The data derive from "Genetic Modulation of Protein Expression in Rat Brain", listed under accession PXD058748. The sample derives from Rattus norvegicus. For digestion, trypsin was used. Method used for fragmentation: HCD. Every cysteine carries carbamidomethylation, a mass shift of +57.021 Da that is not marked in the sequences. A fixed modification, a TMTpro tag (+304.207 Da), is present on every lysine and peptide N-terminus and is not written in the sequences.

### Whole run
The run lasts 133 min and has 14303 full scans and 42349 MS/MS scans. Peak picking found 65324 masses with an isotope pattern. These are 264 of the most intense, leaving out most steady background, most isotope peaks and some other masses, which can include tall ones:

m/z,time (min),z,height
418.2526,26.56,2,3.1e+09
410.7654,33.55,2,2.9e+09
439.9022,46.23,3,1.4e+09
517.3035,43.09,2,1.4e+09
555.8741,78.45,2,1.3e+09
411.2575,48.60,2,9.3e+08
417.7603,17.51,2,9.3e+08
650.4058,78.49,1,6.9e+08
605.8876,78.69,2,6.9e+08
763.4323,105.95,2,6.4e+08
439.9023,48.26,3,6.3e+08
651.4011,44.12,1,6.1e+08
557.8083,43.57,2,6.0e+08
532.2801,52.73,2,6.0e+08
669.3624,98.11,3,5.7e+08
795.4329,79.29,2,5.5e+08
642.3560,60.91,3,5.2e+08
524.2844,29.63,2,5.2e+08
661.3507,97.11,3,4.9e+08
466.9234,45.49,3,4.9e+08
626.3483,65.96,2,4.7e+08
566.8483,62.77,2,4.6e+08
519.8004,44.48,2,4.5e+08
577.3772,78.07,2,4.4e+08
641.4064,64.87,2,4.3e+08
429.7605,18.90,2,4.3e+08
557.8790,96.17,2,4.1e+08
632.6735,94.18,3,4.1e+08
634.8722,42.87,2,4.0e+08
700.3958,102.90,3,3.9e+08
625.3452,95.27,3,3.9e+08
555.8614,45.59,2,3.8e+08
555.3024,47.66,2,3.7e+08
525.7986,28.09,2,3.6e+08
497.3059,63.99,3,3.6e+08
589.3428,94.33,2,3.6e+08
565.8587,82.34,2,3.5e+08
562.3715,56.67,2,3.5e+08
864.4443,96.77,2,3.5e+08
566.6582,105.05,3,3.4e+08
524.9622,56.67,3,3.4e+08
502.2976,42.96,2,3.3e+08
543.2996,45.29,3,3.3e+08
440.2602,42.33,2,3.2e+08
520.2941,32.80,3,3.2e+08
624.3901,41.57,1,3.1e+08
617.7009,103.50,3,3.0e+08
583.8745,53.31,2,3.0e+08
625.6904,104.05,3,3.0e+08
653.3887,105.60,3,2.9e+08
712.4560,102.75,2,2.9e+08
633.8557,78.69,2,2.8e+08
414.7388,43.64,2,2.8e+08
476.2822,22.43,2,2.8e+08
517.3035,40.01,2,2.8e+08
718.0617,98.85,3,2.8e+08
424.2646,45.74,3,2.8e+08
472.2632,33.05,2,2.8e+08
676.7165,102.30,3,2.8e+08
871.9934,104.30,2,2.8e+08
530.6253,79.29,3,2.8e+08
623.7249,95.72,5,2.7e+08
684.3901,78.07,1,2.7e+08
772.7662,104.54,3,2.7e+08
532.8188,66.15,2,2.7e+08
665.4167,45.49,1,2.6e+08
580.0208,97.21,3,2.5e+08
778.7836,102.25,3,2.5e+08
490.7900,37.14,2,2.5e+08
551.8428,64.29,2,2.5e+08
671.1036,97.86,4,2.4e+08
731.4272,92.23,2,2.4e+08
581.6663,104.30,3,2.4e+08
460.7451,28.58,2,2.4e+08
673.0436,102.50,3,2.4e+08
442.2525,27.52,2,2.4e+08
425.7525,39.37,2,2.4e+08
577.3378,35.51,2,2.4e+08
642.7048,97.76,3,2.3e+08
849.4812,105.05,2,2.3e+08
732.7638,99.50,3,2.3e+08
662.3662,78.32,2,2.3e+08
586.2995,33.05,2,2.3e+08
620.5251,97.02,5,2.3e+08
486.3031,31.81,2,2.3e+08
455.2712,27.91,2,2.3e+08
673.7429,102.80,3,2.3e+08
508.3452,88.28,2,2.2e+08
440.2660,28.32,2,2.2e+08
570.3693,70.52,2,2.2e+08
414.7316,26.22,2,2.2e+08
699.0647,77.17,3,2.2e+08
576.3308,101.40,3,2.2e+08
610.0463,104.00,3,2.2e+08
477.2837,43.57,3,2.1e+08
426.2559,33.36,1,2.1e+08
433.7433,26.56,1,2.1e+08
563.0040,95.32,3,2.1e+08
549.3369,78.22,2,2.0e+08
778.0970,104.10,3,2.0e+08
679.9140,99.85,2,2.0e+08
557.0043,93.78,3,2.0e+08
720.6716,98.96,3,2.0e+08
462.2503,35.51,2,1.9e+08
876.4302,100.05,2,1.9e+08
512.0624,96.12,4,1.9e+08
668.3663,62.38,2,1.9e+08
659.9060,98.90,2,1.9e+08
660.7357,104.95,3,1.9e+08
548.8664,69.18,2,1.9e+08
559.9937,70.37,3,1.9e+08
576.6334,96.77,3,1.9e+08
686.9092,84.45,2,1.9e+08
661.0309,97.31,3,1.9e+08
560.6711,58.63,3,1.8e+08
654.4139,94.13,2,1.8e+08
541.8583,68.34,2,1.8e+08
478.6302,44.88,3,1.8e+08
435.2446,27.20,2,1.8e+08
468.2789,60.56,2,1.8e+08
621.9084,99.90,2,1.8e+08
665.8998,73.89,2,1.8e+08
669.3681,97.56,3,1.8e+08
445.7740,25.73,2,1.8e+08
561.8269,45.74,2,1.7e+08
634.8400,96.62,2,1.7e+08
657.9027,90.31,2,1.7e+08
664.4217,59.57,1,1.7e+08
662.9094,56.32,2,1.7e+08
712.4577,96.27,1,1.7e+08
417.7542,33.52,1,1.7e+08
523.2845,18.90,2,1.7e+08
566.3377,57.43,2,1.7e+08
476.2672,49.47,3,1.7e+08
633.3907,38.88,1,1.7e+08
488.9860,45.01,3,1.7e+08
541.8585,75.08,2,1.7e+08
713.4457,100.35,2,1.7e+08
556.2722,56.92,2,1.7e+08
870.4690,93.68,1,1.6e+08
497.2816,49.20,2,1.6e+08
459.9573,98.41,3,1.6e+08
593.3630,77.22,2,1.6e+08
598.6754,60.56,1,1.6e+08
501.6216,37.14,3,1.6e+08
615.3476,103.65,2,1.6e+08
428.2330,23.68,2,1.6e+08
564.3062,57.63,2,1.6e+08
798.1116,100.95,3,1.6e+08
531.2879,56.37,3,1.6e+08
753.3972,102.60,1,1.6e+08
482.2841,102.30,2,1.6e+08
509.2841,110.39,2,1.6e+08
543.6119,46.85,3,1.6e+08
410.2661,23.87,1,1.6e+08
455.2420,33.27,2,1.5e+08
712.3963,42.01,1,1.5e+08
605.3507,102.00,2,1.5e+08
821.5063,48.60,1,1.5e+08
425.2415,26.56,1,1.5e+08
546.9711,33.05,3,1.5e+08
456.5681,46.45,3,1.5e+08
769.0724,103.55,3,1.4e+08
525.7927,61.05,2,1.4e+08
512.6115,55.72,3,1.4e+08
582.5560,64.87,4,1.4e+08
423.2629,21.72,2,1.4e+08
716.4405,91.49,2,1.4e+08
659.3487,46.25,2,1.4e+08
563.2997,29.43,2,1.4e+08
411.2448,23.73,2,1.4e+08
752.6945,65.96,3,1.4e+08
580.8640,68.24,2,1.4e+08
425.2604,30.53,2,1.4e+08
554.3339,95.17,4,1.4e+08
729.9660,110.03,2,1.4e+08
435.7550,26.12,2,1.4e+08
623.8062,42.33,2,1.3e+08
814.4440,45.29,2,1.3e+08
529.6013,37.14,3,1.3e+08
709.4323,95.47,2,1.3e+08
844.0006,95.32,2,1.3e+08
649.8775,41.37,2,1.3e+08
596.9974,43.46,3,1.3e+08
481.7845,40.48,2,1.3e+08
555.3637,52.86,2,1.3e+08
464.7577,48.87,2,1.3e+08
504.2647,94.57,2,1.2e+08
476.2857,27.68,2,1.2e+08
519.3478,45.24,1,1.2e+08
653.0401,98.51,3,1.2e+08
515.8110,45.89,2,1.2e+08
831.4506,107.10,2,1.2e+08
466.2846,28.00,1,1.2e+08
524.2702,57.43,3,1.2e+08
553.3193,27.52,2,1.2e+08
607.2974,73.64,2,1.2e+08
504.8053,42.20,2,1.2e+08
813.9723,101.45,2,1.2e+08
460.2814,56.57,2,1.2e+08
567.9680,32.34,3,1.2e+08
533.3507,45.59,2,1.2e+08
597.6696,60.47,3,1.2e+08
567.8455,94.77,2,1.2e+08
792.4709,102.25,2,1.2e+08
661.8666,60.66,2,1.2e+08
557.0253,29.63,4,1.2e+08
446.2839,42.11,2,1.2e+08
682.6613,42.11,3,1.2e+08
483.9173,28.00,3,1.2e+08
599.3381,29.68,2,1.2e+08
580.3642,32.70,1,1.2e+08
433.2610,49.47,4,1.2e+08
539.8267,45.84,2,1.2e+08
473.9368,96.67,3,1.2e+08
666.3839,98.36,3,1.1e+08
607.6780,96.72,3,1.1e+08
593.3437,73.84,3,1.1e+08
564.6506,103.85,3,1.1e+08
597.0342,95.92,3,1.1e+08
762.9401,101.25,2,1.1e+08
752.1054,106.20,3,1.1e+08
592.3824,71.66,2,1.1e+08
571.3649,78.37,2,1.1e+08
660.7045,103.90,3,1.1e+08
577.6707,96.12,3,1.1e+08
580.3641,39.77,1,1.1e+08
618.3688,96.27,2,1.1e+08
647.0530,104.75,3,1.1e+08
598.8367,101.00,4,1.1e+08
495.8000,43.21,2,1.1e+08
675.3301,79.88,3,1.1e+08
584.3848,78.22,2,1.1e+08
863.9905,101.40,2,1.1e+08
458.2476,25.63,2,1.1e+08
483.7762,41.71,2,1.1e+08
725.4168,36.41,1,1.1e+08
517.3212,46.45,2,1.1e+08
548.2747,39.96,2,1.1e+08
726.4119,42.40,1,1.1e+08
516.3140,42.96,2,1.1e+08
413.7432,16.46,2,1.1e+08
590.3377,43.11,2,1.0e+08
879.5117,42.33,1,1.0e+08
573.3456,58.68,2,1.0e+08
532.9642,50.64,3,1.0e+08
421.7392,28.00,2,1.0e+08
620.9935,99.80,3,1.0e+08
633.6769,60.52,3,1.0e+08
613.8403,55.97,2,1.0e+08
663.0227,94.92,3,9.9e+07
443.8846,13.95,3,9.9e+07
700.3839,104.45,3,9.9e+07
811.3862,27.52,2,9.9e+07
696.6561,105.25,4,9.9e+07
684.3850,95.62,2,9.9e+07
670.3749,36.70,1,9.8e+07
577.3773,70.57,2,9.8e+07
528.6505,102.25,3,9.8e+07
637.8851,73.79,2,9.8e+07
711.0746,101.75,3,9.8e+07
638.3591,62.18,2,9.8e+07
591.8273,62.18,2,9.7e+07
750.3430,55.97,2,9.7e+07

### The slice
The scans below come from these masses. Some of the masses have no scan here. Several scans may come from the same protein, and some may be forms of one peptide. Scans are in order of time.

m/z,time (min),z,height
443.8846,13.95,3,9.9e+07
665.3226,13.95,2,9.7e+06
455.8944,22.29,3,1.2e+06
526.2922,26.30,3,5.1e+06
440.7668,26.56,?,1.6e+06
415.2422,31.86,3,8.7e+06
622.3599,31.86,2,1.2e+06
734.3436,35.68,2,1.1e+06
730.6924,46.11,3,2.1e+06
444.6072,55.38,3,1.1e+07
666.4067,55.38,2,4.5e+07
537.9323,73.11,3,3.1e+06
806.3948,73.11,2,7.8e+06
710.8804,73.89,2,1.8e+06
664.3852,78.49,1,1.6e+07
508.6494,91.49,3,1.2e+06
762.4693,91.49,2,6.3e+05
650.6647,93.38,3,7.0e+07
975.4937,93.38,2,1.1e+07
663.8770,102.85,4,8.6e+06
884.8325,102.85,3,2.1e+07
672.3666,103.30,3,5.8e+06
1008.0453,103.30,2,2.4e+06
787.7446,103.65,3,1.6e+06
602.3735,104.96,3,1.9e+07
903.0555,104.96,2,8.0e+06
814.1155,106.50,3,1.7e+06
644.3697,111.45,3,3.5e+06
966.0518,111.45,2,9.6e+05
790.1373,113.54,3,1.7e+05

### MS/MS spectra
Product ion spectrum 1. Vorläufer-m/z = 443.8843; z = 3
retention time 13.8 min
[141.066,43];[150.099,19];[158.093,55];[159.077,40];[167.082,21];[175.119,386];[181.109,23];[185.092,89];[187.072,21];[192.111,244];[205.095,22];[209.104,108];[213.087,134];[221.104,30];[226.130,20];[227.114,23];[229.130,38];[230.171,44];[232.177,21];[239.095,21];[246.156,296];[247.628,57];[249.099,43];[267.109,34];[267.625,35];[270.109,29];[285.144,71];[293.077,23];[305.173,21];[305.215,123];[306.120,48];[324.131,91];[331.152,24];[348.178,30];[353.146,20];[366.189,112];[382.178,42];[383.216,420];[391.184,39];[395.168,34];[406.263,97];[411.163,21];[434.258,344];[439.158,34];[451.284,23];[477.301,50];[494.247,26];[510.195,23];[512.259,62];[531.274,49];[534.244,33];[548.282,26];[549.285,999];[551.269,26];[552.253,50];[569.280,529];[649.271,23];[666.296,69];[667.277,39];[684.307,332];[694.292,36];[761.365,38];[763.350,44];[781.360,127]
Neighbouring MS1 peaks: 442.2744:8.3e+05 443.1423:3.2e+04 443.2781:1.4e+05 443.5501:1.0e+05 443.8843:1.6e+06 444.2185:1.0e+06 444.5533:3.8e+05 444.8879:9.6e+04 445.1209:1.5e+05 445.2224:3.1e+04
Peak annotations:
175.119  y1
246.156  y2
383.216  y3
192.111  y3^2
512.259  y4
569.280  y5
285.144  y5^2
684.307  y6
781.360  y7
391.184  y7^2
434.258  b1
549.285  b2
761.365  b4
158.093  y1-NH3
229.130  y2-NH3
366.189  y3-NH3
494.247  y4-H2O
247.628  y4-H2O^2
551.269  y5-H2O
552.253  y5-NH3
666.296  y6-H2O
667.277  y6-NH3
763.350  y7-H2O
382.178  y7-H2O^2
531.274  b2-H2O
406.263  a1
159.077  internal-GE-CO
181.109  internal-HA-CO
185.092  internal-DP-CO
187.072  internal-GE
209.104  internal-HA
213.087  internal-DP
249.099  internal-EH-H2O
267.109  internal-EH
270.109  internal-PDG
306.120  internal-GEH-H2O
324.131  internal-GEH
395.168  internal-GEHA
439.158  internal-DGEH
305.215  tag ion
Sequence: EDPDGEHAR
P(correct): 99%

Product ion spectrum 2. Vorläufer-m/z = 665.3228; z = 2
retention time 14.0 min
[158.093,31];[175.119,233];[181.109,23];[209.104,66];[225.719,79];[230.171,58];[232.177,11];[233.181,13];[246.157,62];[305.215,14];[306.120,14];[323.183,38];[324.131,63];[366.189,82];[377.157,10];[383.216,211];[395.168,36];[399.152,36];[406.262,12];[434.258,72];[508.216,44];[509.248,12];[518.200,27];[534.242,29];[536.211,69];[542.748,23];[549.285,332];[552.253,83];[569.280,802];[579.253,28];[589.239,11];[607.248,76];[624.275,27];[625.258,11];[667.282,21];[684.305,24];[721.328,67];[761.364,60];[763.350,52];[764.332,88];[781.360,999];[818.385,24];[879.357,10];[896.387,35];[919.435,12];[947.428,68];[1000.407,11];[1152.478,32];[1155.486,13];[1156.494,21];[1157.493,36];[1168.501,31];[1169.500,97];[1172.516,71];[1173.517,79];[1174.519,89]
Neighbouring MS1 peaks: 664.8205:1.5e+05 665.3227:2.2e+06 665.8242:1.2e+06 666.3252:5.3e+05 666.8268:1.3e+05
Same neutral mass as scan 1, at another charge and at about the same time. Shared peaks include scan 1's b2, b4, y1, y2, y3, y5, y6 and y7.
Peak annotations:
175.119  y1
246.157  y2
383.216  y3
569.280  y5
684.305  y6
781.360  y7
896.387  y8
434.258  b1
549.285  b2
761.364  b4
818.385  b5
947.428  b6
542.748  b7^2
158.093  y1-NH3
366.189  y3-NH3
552.253  y5-NH3
667.282  y6-NH3
763.350  y7-H2O
764.332  y7-NH3
879.357  y8-NH3
406.262  a1
919.435  a6
181.109  internal-HA-CO
209.104  internal-HA
306.120  internal-GEH-H2O
324.131  internal-GEH
395.168  internal-GEHA
399.152  internal-PDGE
536.211  internal-PDGEH
607.248  internal-PDGEHA
305.215  tag ion
Sequence: EDPDGEHAR
P(correct): 99%

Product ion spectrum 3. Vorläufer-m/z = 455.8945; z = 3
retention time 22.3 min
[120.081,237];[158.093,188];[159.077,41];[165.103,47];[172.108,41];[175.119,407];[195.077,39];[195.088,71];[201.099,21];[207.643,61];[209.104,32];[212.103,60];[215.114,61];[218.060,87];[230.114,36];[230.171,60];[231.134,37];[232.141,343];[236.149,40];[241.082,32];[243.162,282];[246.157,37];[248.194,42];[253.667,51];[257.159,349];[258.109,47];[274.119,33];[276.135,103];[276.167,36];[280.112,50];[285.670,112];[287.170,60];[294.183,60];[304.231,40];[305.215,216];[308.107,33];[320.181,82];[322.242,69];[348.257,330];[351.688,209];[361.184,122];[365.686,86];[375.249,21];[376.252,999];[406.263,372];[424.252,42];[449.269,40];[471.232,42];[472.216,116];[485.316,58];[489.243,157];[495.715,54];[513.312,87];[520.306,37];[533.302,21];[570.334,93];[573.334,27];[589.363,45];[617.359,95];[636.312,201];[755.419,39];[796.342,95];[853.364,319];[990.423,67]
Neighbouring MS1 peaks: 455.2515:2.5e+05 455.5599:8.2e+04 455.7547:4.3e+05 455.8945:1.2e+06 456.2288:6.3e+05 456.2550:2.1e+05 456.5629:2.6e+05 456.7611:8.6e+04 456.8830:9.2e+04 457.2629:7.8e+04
Peak annotations:
175.119  y1
232.141  y2
361.184  y3
489.243  y4
636.312  y5
796.342  y6
853.364  y7
990.423  y8
495.715  y8^2
376.252  b1
513.312  b2
257.159  b2^2
570.334  b3
285.670  b3^2
365.686  b4^2
158.093  y1-NH3
215.114  y2-NH3
471.232  y4-H2O
472.216  y4-NH3
348.257  a1
485.316  a2
195.088  internal-HG
218.060  internal-GC
230.114  internal-QE-CO
258.109  internal-QE
276.135  internal-FQ
280.112  internal-CF-CO
308.107  internal-CF
120.081  immonium F
305.215  tag ion
Sequence: AHGCFQEGR
P(correct): 99%

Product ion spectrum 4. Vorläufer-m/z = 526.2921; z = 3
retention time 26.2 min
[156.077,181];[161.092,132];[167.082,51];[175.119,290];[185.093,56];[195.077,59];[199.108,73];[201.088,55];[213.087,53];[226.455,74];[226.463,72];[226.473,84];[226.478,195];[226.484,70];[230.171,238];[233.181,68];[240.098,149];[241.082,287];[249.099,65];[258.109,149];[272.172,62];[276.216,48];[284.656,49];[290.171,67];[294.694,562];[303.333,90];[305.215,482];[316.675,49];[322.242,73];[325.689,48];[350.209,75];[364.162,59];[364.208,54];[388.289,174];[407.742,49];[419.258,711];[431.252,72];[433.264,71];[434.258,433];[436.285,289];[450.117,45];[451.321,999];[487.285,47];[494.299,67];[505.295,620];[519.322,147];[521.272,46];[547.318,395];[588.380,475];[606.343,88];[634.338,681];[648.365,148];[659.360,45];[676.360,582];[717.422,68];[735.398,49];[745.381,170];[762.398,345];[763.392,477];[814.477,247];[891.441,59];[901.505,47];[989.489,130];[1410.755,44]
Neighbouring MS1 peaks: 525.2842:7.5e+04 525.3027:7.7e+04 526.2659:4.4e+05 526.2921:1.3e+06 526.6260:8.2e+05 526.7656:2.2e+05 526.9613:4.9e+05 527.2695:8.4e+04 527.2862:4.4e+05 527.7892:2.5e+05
Peak annotations:
451.321  y1
588.380  y2
294.694  y2^2
717.422  y3
814.477  y4
407.742  y4^2
901.505  y5
419.258  b1
547.318  b2
676.360  b3
763.392  b4
989.489  b6
350.209  y3-H2O^2
745.381  b4-H2O
519.322  a2
648.365  a3
735.398  a4
167.082  internal-SP-H2O
185.093  internal-SP
240.098  internal-QE-H2O
258.109  internal-QE
364.162  internal-PEH
305.215  tag ion
Sequence: NQESPEHK
P(correct): 99%

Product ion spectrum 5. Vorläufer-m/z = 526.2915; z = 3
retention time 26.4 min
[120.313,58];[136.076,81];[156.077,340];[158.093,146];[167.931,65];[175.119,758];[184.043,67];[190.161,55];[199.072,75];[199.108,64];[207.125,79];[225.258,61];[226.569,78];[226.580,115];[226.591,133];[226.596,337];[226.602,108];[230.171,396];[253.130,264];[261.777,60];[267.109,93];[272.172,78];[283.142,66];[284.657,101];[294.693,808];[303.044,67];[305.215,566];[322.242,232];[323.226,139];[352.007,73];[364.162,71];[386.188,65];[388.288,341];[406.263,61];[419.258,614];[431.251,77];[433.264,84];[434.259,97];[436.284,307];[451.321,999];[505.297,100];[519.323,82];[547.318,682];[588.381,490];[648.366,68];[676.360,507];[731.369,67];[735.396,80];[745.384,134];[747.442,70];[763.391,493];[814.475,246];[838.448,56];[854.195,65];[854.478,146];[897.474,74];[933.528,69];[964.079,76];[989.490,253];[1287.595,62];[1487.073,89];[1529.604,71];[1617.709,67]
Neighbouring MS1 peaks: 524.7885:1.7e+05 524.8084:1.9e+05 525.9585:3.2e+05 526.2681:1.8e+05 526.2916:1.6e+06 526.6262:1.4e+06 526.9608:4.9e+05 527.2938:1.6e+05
The same precursor as scan 4 and at about the same time. Recurring here: that scan's b2, b3, b4, b6, y1, y2, y2^2 and y4.
Peak annotations:
451.321  y1
588.381  y2
294.693  y2^2
814.475  y4
419.258  b1
547.318  b2
676.360  b3
763.391  b4
989.490  b6
745.384  b4-H2O
519.323  a2
648.366  a3
735.396  a4
267.109  internal-EH
364.162  internal-PEH
305.215  tag ion
Sequence: NQESPEHK
P(correct): 98%

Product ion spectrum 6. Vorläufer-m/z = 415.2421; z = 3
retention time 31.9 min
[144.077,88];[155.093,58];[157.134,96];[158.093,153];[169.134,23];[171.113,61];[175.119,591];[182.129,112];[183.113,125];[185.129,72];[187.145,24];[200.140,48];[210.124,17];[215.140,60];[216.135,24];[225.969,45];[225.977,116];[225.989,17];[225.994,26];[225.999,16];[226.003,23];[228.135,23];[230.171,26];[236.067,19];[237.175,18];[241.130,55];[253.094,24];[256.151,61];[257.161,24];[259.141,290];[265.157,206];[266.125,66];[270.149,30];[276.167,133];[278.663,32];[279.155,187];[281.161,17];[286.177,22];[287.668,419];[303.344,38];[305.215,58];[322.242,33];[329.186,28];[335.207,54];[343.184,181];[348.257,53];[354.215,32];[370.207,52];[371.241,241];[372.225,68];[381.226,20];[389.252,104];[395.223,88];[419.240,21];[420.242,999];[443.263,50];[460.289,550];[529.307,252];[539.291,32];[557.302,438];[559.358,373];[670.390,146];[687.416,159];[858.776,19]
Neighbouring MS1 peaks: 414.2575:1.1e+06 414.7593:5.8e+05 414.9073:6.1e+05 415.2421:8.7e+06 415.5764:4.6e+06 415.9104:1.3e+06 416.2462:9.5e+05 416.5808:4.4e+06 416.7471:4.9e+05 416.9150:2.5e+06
Peak annotations:
175.119  y1
276.167  y2
389.252  y3
460.289  y4
559.358  y5
687.416  y6
420.242  b1
557.302  b2
279.155  b2^2
343.184  b3^2
158.093  y1-NH3
259.141  y2-NH3
371.241  y3-H2O
372.225  y3-NH3
443.263  y4-NH3
670.390  y6-NH3
335.207  y6-H2O^2
539.291  b2-H2O
270.149  b2-H2O^2
529.307  a2
157.134  internal-AL-CO
171.113  internal-VA
185.129  internal-AL
187.145  internal-LT-CO
200.140  internal-QV-CO
215.140  internal-LT
228.135  internal-QV
266.125  internal-HQ
286.177  internal-ALT
305.215  tag ion
Sequence: DHQVALTR
P(correct): 99%

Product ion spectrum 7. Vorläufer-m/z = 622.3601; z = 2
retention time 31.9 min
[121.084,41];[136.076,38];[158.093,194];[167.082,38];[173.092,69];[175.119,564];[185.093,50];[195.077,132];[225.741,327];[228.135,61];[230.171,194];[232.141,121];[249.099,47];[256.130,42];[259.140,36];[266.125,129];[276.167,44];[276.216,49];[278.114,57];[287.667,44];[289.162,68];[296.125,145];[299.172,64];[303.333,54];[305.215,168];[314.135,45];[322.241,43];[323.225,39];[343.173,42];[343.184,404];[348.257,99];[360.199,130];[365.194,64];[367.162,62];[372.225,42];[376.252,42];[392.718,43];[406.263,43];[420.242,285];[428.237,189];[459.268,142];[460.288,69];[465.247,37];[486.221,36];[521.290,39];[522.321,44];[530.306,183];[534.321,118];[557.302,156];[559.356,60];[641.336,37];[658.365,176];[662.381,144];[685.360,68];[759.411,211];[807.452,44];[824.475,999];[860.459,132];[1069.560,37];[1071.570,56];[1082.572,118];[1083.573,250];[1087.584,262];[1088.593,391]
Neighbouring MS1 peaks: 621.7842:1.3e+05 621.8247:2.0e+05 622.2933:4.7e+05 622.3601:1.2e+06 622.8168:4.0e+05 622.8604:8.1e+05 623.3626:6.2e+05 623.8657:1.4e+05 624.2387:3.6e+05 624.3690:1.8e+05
The same neutral mass as scan 6, at another charge and at about the same time. Shared peaks include scan 6's b1, b2, y1, y2, y4 and y5.
Peak annotations:
175.119  y1
276.167  y2
460.288  y4
559.356  y5
824.475  y7
420.242  b1
557.302  b2
685.360  b3
392.718  b4^2
428.237  b5^2
158.093  y1-NH3
259.140  y2-NH3
372.225  y3-NH3
807.452  y7-NH3
299.172  internal-QVA
365.194  internal-HQV
305.215  tag ion
Sequence: DHQVALTR
P(correct): 99%

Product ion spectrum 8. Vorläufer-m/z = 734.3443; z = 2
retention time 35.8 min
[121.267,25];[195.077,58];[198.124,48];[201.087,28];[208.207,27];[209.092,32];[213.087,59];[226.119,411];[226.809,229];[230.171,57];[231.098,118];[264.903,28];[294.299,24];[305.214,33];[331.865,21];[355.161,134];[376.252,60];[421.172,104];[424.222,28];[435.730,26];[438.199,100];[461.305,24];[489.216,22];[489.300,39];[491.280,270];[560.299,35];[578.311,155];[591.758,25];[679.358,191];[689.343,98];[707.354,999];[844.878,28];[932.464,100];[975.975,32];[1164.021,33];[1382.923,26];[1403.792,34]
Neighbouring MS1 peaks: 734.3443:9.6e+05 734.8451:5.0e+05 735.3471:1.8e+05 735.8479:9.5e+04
Peak annotations:
376.252  b1
491.280  b2
578.311  b3
707.354  b4
932.464  b6
560.299  b3-H2O
689.343  b4-H2O
679.358  a4
198.124  internal-PQ-CO
201.087  internal-EA
213.087  internal-ET-H2O
226.119  internal-PQ
231.098  internal-ET
355.161  internal-EPQ
305.214  tag ion
Sequence: ADSEPQETEAS
P(correct): 65%

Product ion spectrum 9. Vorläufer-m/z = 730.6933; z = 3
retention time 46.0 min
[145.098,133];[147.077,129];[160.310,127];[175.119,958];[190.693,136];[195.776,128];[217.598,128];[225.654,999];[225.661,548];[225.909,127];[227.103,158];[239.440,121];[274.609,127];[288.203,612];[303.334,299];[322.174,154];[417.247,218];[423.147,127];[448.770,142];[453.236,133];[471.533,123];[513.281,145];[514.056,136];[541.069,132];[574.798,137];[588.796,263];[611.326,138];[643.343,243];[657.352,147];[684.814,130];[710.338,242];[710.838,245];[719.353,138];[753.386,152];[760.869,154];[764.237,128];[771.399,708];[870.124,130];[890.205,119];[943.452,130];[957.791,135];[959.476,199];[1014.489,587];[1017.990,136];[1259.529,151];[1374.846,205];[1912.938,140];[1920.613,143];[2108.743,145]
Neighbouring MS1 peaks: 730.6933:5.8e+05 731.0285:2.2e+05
Peak annotations:
175.119  y1
288.203  y2
417.247  y3
643.343  y5
322.174  y5^2
771.399  y6
943.452  y8
1014.489  y9
453.236  b5^2
588.796  b8^2
710.338  b11^2
753.386  y6-H2O
959.476  b6-NH3
227.103  internal-PE
710.838  b11^2 13C
Sequence: REEGEAAEAGDQPEELR
P(correct): 99%

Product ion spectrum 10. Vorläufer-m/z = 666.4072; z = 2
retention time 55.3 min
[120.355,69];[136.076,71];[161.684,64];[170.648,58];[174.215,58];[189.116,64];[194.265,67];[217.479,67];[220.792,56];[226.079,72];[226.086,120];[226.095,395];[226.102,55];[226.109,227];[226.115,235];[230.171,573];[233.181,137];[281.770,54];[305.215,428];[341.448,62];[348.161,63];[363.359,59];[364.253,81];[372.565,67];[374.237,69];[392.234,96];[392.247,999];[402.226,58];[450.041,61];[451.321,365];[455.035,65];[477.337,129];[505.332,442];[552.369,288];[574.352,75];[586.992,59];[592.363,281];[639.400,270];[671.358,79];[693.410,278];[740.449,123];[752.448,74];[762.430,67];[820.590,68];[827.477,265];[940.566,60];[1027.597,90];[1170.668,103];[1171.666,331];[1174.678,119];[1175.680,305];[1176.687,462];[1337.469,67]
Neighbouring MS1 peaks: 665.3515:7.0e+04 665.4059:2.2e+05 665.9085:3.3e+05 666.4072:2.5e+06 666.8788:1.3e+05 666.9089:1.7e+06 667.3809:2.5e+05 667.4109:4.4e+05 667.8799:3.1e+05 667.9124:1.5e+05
Peak annotations:
451.321  y1
552.369  y2
639.400  y3
740.449  y4
827.477  y5
940.566  y6
392.247  b1
505.332  b2
592.363  b3
693.410  b4
574.352  b3-H2O
762.430  b5-H2O
364.253  a1
477.337  a2
305.215  tag ion
Sequence: SISTSTK
P(correct): 99%

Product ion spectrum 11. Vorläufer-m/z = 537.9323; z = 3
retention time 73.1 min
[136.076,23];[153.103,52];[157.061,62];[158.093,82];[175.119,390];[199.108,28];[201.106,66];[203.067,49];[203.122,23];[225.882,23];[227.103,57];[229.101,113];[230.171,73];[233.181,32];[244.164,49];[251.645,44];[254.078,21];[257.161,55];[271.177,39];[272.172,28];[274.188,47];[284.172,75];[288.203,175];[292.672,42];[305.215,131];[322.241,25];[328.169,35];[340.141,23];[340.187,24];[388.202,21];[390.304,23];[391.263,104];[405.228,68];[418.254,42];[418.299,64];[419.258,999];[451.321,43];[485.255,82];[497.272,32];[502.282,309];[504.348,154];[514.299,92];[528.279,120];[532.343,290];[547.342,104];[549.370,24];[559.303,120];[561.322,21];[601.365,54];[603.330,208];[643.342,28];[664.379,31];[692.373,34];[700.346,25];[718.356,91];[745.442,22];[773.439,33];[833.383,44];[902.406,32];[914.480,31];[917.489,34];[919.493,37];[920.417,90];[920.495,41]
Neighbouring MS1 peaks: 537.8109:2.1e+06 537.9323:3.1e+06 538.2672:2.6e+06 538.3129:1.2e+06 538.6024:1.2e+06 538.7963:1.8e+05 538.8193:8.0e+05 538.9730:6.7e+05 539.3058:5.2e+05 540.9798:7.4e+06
Peak annotations:
175.119  y1
274.188  y2
405.228  y3
502.282  y4
251.645  y4^2
603.330  y5
718.356  y6
833.383  y7
920.417  y8
419.258  b1
532.343  b2
692.373  b3
158.093  y1-NH3
257.161  y2-NH3
388.202  y3-NH3
485.255  y4-NH3
700.346  y6-H2O
902.406  y8-H2O
391.263  a1
504.348  a2
664.379  a3
199.108  internal-TP
201.106  internal-PM-CO
203.067  internal-SD
229.101  internal-PM
328.169  internal-PMV
305.215  tag ion
Sequence: NLCSDDTPMVR
P(correct): 99%

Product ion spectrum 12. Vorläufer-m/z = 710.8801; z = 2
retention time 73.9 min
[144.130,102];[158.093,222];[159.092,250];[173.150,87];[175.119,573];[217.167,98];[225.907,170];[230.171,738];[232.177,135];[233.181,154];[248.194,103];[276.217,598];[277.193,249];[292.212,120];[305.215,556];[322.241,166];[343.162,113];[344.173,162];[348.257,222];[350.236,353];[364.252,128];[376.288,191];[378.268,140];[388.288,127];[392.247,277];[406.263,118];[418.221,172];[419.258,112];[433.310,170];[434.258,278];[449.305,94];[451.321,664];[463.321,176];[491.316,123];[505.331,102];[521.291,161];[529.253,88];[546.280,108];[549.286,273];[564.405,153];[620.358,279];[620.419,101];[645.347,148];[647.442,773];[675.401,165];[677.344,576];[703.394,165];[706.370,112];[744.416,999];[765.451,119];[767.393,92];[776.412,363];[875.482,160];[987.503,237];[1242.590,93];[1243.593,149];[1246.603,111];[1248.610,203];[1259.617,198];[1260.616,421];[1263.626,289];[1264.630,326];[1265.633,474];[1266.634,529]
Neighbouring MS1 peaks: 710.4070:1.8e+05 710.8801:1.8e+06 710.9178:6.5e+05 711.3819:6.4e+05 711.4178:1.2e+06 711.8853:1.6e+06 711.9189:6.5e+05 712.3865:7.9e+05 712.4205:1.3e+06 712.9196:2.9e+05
Peak annotations:
175.119  y1
418.221  y3
546.280  y4
645.347  y5
744.416  y6
987.503  y8
434.258  b1
677.344  b3
776.412  b4
875.482  b5
158.093  y1-NH3
344.173  y2-NH3
529.253  y4-NH3
406.263  a1
343.162  internal-QDV
159.092  immonium W
305.215  tag ion
Sequence: EQDVVQGWR
P(correct): 99%

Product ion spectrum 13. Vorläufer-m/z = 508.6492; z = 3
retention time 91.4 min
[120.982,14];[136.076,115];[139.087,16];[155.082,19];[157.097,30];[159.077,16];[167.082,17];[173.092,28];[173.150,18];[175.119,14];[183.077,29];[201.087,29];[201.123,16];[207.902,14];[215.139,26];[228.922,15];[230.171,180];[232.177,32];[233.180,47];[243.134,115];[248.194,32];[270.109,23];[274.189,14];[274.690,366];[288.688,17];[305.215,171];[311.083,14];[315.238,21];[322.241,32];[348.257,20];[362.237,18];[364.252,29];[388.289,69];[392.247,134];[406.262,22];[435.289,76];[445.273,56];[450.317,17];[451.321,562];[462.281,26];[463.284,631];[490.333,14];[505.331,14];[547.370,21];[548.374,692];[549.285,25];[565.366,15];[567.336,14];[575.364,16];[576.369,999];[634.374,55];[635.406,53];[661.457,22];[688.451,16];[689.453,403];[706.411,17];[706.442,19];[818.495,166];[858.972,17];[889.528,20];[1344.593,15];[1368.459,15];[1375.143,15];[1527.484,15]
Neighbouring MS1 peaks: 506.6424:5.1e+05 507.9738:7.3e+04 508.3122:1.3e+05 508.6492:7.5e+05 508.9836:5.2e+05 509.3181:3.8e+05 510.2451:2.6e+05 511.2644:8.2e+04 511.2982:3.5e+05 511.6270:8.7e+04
Peak annotations:
451.321  y1
548.374  y2
274.690  y2^2
635.406  y3
706.442  y4
392.247  b1
463.284  b2
576.369  b3
689.453  b4
818.495  b5
889.528  b6
445.273  b2-H2O
364.252  a1
435.289  a2
661.457  a4
159.077  internal-AS
173.092  internal-EA-CO
183.077  internal-EA-H2O
201.087  internal-EA
215.139  internal-LE-CO
243.134  internal-LE
305.215  tag ion
Sequence: SAILEASPK
P(correct): 99%

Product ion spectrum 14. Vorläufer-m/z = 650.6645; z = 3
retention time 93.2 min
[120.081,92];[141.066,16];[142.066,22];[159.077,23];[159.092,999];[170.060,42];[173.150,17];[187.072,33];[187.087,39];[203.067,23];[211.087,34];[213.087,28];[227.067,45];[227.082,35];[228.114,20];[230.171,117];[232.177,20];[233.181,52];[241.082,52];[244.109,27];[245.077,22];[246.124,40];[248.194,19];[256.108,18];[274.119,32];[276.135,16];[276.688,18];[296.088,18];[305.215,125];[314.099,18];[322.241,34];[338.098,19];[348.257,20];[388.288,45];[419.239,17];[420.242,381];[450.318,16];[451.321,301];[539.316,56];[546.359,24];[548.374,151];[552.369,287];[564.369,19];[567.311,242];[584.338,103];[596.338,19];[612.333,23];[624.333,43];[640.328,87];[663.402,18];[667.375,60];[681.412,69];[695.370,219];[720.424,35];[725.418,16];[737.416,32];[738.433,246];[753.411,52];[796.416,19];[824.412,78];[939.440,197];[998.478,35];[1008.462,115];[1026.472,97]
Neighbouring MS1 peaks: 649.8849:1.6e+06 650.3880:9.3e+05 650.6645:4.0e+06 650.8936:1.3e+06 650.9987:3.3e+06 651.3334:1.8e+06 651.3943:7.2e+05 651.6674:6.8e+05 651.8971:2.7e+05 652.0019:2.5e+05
Peak annotations:
451.321  y1
552.369  y2
276.688  y2^2
681.412  y3
738.433  y4
420.242  b1
567.311  b2
695.370  b3
824.412  b4
939.440  b5
1026.472  b6
663.402  y3-H2O
720.424  y4-H2O
1008.462  b6-H2O
539.316  a2
667.375  a3
796.416  a4
998.478  a6
159.077  internal-GE-CO
187.072  internal-GE
203.067  internal-DS
227.067  internal-ED-H2O
244.109  internal-WG
245.077  internal-ED
246.124  internal-SW-CO
256.108  internal-SW-H2O
274.119  internal-SW
276.135  internal-FQ
120.081  immonium F
159.092  immonium W
305.215  tag ion
Sequence: DFQEDSWGETK
P(correct): 99%

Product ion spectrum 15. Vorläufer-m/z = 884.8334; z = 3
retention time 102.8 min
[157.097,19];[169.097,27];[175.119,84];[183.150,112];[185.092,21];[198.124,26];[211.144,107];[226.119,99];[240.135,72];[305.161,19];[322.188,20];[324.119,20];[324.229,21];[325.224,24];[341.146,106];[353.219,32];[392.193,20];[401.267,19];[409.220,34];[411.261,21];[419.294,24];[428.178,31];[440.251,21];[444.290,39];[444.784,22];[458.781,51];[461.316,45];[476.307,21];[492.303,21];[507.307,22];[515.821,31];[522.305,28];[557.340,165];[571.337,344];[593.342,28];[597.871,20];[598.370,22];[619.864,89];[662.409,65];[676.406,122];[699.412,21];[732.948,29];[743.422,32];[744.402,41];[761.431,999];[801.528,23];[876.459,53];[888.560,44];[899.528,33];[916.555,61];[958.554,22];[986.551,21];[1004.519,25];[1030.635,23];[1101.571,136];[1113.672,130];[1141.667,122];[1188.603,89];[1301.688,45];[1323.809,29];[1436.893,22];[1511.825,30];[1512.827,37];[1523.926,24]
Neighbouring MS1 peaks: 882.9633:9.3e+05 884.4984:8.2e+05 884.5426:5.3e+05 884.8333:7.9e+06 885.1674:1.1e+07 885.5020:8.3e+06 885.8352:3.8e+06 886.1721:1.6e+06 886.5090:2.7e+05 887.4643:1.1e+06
Peak annotations:
175.119  y1
322.188  y2
409.220  y3
522.305  y4
593.342  y5
761.431  y7
876.459  y8
1004.519  y9
1101.571  y10
1188.603  y11
1301.688  y12
1511.825  y14
461.316  b1
916.555  b6
458.781  b6^2
507.307  b7^2
1141.667  b8
571.337  b8^2
619.864  b9^2
676.406  b10^2
732.948  b11^2
305.161  y2-NH3
392.193  y3-NH3
743.422  y7-H2O
744.402  y7-NH3
598.370  b3-NH3
699.412  b4-NH3
899.528  b6-NH3
986.551  b16-NH3^2
888.560  a6
1113.672  a8
157.097  internal-SP-CO
169.097  internal-PA
183.150  internal-PL-CO
185.092  internal-SP
198.124  internal-PQ-CO
211.144  internal-PL
226.119  internal-PQ
240.135  internal-PAA
324.229  internal-PLL
341.146  internal-PQD
353.219  internal-PAAL
411.261  internal-PLLS
428.178  internal-SPQD
440.251  internal-PAALS
1512.827  y14 13C
Sequence: RPGTLSPQPLLSPQDPAALSFR
P(correct): 99%

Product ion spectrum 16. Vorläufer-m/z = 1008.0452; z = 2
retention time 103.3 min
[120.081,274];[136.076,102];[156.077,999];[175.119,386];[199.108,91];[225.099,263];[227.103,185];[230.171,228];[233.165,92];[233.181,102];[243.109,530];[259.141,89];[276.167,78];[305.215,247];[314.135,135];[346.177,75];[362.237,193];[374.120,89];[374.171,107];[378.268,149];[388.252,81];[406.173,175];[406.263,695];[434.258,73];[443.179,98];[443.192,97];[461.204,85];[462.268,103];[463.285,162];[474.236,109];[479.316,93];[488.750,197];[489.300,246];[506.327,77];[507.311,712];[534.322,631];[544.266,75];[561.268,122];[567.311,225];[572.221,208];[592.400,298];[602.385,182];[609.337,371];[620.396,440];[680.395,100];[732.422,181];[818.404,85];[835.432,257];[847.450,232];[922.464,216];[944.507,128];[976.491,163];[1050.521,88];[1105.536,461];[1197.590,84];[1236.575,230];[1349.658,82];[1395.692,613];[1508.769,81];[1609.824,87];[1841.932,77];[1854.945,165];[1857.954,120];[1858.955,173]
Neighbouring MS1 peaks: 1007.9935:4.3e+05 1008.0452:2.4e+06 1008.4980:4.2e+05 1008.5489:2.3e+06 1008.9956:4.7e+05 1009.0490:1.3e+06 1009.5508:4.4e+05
Peak annotations:
175.119  y1
276.167  y2
462.268  y4
609.337  y5
835.432  y7
922.464  y8
1050.521  y9
1197.590  y10
1395.692  y12
1508.769  y13
1609.824  y14
406.263  b1
507.311  b2
620.396  b3
259.141  y2-NH3
818.404  y7-NH3
489.300  b2-H2O
602.385  b3-H2O
378.268  a1
479.316  a2
592.400  a3
199.108  internal-PT
227.103  internal-PE
314.135  internal-SPE
346.177  internal-PTF
374.171  internal-PEF
461.204  internal-SPEF
474.236  internal-PTFQ
561.268  internal-PTFQS
120.081  immonium F
305.215  tag ion
Sequence: TTLPTFQSPEFSVTR
P(correct): 99%

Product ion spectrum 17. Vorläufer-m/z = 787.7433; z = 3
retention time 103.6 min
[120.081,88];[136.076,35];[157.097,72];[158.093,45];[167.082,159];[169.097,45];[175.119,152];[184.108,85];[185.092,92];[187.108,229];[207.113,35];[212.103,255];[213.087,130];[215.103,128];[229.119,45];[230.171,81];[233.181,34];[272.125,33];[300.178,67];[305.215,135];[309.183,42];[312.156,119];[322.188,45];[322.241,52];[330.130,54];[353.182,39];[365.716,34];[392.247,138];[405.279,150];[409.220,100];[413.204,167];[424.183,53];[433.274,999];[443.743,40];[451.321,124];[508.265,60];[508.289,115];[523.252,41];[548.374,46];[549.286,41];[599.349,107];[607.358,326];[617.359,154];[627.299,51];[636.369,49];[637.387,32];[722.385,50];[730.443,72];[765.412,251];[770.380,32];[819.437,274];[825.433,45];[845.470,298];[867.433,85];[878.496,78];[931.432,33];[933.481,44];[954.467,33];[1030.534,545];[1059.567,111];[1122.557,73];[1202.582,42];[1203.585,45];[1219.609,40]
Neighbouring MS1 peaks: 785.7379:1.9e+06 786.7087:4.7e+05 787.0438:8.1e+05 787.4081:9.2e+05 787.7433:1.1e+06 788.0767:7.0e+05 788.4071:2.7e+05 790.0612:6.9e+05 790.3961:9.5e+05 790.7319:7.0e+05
Peak annotations:
175.119  y1
322.188  y2
409.220  y3
508.289  y4
607.358  y5
722.385  y6
819.437  y7
933.481  y8
1030.534  y9
1202.582  y11
433.274  b1
617.359  b3
730.443  b4
845.470  b5
1059.567  b7
158.093  y1-NH3
353.182  y6-NH3^2
599.349  b3-H2O
405.279  a1
157.097  internal-VG
167.082  internal-PS-H2O
169.097  internal-VS-H2O
184.108  internal-PN-CO
185.092  internal-PS
187.108  internal-VS
212.103  internal-PN
213.087  internal-DP
215.103  internal-DV
229.119  internal-LD
272.125  internal-DVG
312.156  internal-PDV
330.130  internal-DVD
413.204  internal-PSLD
424.183  internal-DPNP
523.252  internal-PNPDV
627.299  internal-PSLDVD
120.081  immonium F
305.215  tag ion
1203.585  y11 13C
Sequence: QPSLDVDVGDPNPDVVSFR isolated at M+1
P(correct): 90%

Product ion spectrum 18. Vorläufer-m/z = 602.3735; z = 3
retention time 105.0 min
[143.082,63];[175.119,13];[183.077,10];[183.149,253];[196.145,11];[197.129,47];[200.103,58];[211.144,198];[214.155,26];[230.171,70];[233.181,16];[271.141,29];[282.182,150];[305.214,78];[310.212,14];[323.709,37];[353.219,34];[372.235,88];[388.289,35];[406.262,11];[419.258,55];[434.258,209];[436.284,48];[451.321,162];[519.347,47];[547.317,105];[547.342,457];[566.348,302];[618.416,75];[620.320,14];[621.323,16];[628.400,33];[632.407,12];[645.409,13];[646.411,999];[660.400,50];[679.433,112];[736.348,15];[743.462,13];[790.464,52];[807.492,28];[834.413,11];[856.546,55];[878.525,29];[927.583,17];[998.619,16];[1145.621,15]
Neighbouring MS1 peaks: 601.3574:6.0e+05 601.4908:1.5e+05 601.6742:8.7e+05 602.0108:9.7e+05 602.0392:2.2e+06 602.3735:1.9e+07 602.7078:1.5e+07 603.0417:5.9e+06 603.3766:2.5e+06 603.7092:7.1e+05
Peak annotations:
451.321  y1
566.348  y2
679.433  y3
807.492  y4
878.525  y5
434.258  b1
547.342  b2
646.411  b3
743.462  b4
856.546  b5
927.583  b6
998.619  b7
790.464  y4-NH3
628.400  b3-H2O
406.262  a1
519.347  a2
618.416  a3
143.082  internal-AA
183.149  internal-PI-CO
197.129  internal-VP
200.103  internal-AQ
211.144  internal-PI
271.141  internal-AAQ
282.182  internal-PIA
310.212  internal-LVP
353.219  internal-PIAA
305.214  tag ion
Sequence: ELVPIAAQLDK
P(correct): 99%

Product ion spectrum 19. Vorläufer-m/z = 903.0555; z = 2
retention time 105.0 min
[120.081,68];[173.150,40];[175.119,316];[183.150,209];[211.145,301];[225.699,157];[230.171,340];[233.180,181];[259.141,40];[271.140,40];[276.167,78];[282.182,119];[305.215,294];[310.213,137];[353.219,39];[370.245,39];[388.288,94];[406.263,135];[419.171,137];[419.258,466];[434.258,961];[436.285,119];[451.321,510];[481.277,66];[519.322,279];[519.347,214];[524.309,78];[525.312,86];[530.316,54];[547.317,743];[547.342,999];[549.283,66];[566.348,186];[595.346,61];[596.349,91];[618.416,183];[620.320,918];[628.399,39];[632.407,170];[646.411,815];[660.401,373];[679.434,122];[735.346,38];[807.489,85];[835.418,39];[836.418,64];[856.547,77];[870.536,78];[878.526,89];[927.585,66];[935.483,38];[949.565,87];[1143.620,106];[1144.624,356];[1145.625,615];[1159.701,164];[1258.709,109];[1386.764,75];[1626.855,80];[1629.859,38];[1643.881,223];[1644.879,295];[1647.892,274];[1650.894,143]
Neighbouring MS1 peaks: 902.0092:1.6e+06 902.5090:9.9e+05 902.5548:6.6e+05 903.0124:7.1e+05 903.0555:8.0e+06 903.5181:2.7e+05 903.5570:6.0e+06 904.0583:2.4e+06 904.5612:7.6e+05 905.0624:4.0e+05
The same neutral mass as scan 18, at another charge and at about the same time. The peaks in common include that scan's b3, b5, b6, y1, y2, y3, y4 and y5.
Peak annotations:
451.321  y1
566.348  y2
679.434  y3
807.489  y4
878.526  y5
949.565  y6
1159.701  y8
434.258  b1
547.342  b2
646.411  b3
856.547  b5
927.585  b6
628.399  b3-H2O
406.263  a1
519.347  a2
618.416  a3
271.140  internal-AAQ
282.182  internal-PIA
310.213  internal-LVP
353.219  internal-PIAA
481.277  internal-PIAAQ
305.215  tag ion
Sequence: ELVPIAAQLDK
P(correct): 99%

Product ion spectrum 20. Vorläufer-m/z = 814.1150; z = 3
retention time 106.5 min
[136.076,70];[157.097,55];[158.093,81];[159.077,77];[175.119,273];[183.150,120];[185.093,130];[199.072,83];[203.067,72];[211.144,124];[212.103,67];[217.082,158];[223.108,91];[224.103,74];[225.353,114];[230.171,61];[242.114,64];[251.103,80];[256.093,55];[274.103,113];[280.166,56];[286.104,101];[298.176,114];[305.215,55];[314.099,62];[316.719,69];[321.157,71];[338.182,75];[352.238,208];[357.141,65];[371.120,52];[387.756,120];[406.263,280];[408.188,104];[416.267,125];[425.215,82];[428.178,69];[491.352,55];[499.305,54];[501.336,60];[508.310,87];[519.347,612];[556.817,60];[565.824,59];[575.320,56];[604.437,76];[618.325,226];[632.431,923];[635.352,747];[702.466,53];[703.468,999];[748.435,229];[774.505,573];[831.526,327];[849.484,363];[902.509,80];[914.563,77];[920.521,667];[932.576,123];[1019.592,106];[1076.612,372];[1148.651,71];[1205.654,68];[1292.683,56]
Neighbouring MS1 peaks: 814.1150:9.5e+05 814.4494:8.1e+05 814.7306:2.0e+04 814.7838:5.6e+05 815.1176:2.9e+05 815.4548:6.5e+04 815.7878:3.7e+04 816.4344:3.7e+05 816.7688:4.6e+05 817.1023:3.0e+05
Peak annotations:
175.119  y1
338.182  y2
425.215  y3
635.352  y5
748.435  y6
849.484  y7
920.521  y8
1019.592  y9
1076.612  y10
1205.654  y11
1292.683  y12
406.263  b1
519.347  b2
632.431  b3
703.468  b4
774.505  b5
831.526  b6
932.576  b7
1148.651  b9
158.093  y1-NH3
321.157  y2-NH3
408.188  y3-NH3
618.325  y5-NH3
902.509  y8-H2O
501.336  b2-H2O
914.563  b7-H2O
491.352  a2
604.437  a3
157.097  internal-GV
159.077  internal-GT
183.150  internal-LP-CO
199.072  internal-TD-H2O
203.067  internal-DS
211.144  internal-LP
217.082  internal-TD
223.108  internal-SY-CO
251.103  internal-SY
256.093  internal-SEG-H2O
274.103  internal-SEG
280.166  internal-PLS-H2O
298.176  internal-PLS
136.076  immonium Y
305.215  tag ion
Sequence: TLLAAGTTDSEGVATLPLSYR
P(correct): 99%

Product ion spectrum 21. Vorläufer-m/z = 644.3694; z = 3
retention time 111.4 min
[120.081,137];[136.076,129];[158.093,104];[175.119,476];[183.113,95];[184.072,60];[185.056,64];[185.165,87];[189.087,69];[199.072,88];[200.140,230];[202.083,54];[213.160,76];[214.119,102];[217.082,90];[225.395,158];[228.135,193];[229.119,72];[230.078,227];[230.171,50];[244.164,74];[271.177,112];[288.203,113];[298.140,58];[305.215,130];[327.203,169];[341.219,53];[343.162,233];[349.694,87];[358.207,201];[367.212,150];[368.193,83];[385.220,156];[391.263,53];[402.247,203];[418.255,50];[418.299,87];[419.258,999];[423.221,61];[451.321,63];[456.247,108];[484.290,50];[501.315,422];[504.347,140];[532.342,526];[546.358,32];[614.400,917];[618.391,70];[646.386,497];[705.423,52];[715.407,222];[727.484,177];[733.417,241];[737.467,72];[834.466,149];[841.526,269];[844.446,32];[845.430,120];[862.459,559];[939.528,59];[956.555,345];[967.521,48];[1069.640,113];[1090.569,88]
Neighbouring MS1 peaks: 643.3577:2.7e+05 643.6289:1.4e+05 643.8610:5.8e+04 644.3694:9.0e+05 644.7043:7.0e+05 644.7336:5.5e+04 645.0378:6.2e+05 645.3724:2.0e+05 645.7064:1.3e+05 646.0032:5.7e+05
Peak annotations:
175.119  y1
288.203  y2
402.247  y3
501.315  y4
614.400  y5
727.484  y6
841.526  y7
956.555  y8
1069.640  y9
419.258  b1
532.342  b2
646.386  b3
733.417  b4
862.459  b5
1090.569  b7
158.093  y1-NH3
271.177  y2-NH3
385.220  y3-NH3
484.290  y4-NH3
939.528  y8-NH3
715.407  b4-H2O
844.446  b5-H2O
845.430  b5-NH3
391.263  a1
504.347  a2
618.391  a3
705.423  a4
834.466  a5
184.072  internal-NS-H2O
185.165  internal-LV-CO
189.087  internal-SE-CO
199.072  internal-SE-H2O
200.140  internal-LN-CO
202.083  internal-NS
213.160  internal-LV
214.119  internal-VN
217.082  internal-SE
228.135  internal-LN
229.119  internal-ID
230.078  internal-DN
327.203  internal-LVN
341.219  internal-NIL
343.162  internal-IDN
456.247  internal-IDNI
305.215  tag ion
Sequence: NLNSEIDNILVNLR
P(correct): 99%

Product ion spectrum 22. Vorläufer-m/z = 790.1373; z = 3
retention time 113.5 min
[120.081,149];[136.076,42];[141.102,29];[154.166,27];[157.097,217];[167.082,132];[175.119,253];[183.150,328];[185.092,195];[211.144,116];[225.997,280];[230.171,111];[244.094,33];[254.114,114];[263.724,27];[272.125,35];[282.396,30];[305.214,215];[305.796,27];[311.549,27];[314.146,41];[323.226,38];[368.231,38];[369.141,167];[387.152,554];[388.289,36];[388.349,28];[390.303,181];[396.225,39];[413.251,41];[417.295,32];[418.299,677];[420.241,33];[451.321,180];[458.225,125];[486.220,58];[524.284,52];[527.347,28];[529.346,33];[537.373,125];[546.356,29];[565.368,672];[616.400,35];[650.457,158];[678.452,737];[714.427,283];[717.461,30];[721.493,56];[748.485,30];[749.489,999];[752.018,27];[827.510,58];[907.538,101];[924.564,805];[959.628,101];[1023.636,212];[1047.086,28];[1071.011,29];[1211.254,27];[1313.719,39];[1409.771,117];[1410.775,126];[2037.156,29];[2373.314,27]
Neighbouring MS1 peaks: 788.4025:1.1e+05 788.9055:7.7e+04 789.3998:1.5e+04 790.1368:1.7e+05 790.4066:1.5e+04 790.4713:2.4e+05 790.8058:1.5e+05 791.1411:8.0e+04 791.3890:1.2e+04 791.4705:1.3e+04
Peak annotations:
175.119  y1
529.346  y4
714.427  y6
827.510  y7
924.564  y8
1023.636  y9
1409.771  y13
418.299  b1
565.368  b2
678.452  b3
749.489  b4
959.628  b6
907.538  y8-NH3
390.303  a1
537.373  a2
650.457  a3
721.493  a4
157.097  internal-PS-CO
167.082  internal-PS-H2O
183.150  internal-PL-CO
185.092  internal-PS
211.144  internal-PL
254.114  internal-PSS-H2O
272.125  internal-PSS
314.146  internal-GQQ
387.152  internal-PSSD
396.225  internal-PLGQ
486.220  internal-PSSDV
524.284  internal-PLGQQ
120.081  immonium F
305.214  tag ion
1410.775  y13 13C
Sequence: LFLAPLPSSDVPLGQQLLR
P(correct): 99%

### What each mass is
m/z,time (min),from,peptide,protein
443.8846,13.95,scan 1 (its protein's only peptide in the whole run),EDPDGEHAR,Hnrnpm (rests on one peptide)
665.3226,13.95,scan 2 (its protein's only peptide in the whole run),EDPDGEHAR,Hnrnpm (rests on one peptide)
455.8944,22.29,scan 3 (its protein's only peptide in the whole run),AHGCFQEGR,Irf2bp2 (rests on one peptide)
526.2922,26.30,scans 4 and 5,NQESPEHK,Syne1
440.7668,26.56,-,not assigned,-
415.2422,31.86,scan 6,DHQVALTR,Syne1
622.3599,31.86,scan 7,DHQVALTR,Syne1
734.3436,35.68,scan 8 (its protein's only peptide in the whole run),ADSEPQETEAS (uncertain),"Mrps16, if the peptide is right (rests on one peptide)"
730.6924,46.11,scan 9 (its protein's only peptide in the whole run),REEGEAAEAGDQPEELR,Ptpn23 (rests on one peptide)
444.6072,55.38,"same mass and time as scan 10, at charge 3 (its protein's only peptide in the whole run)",SISTSTK,Dnajb6 (rests on one peptide)
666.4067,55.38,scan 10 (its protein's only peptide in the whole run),SISTSTK,Dnajb6 (rests on one peptide)
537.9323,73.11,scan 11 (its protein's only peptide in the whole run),NLCSDDTPMVR,Ppp2r1a (rests on one peptide)
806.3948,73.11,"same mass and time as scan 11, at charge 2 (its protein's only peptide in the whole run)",NLCSDDTPMVR,Ppp2r1a (rests on one peptide)
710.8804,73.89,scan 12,EQDVVQGWR,Map1a
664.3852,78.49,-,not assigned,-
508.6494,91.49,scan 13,SAILEASPK,Rrbp1
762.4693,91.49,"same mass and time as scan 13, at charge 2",SAILEASPK,Rrbp1
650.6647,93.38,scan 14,DFQEDSWGETK,Map1a
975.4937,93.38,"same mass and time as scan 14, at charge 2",DFQEDSWGETK,Map1a
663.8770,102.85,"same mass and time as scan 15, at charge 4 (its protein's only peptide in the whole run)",RPGTLSPQPLLSPQDPAALSFR,Pcp2 (rests on one peptide)
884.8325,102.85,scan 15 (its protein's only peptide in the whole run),RPGTLSPQPLLSPQDPAALSFR,Pcp2 (rests on one peptide)
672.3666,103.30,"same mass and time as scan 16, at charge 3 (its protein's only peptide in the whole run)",TTLPTFQSPEFSVTR,Snx5 (rests on one peptide)
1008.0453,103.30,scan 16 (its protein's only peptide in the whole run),TTLPTFQSPEFSVTR,Snx5 (rests on one peptide)
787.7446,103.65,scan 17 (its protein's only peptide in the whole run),QPSLDVDVGDPNPDVVSFR isolated at M+1,Pde1b (rests on one peptide)
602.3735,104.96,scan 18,ELVPIAAQLDK,Acads
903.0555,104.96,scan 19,ELVPIAAQLDK,Acads
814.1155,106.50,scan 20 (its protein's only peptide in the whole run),TLLAAGTTDSEGVATLPLSYR,Fam171a2 (rests on one peptide)
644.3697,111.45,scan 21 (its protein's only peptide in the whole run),NLNSEIDNILVNLR,Hadha (rests on one peptide)
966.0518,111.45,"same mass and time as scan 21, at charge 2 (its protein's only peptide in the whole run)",NLNSEIDNILVNLR,Hadha (rests on one peptide)
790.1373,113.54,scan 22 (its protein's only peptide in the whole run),LFLAPLPSSDVPLGQQLLR,Agap3 (rests on one peptide)

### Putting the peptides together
- Scans 4, 5, 6 and 7: 2 peptides of Spectrin repeat containing nuclear envelope protein 1 (Syne1, A0ABK0LEP2). These scans cover residues 1786-1793 and 4190-4197 of its 8820 residues.
- Scans 12 and 14: 2 peptides of Microtubule-associated protein 1A (Map1a, P34926). These scans cover residues 1017-1027 and 1611-1619 of its 2774 residues.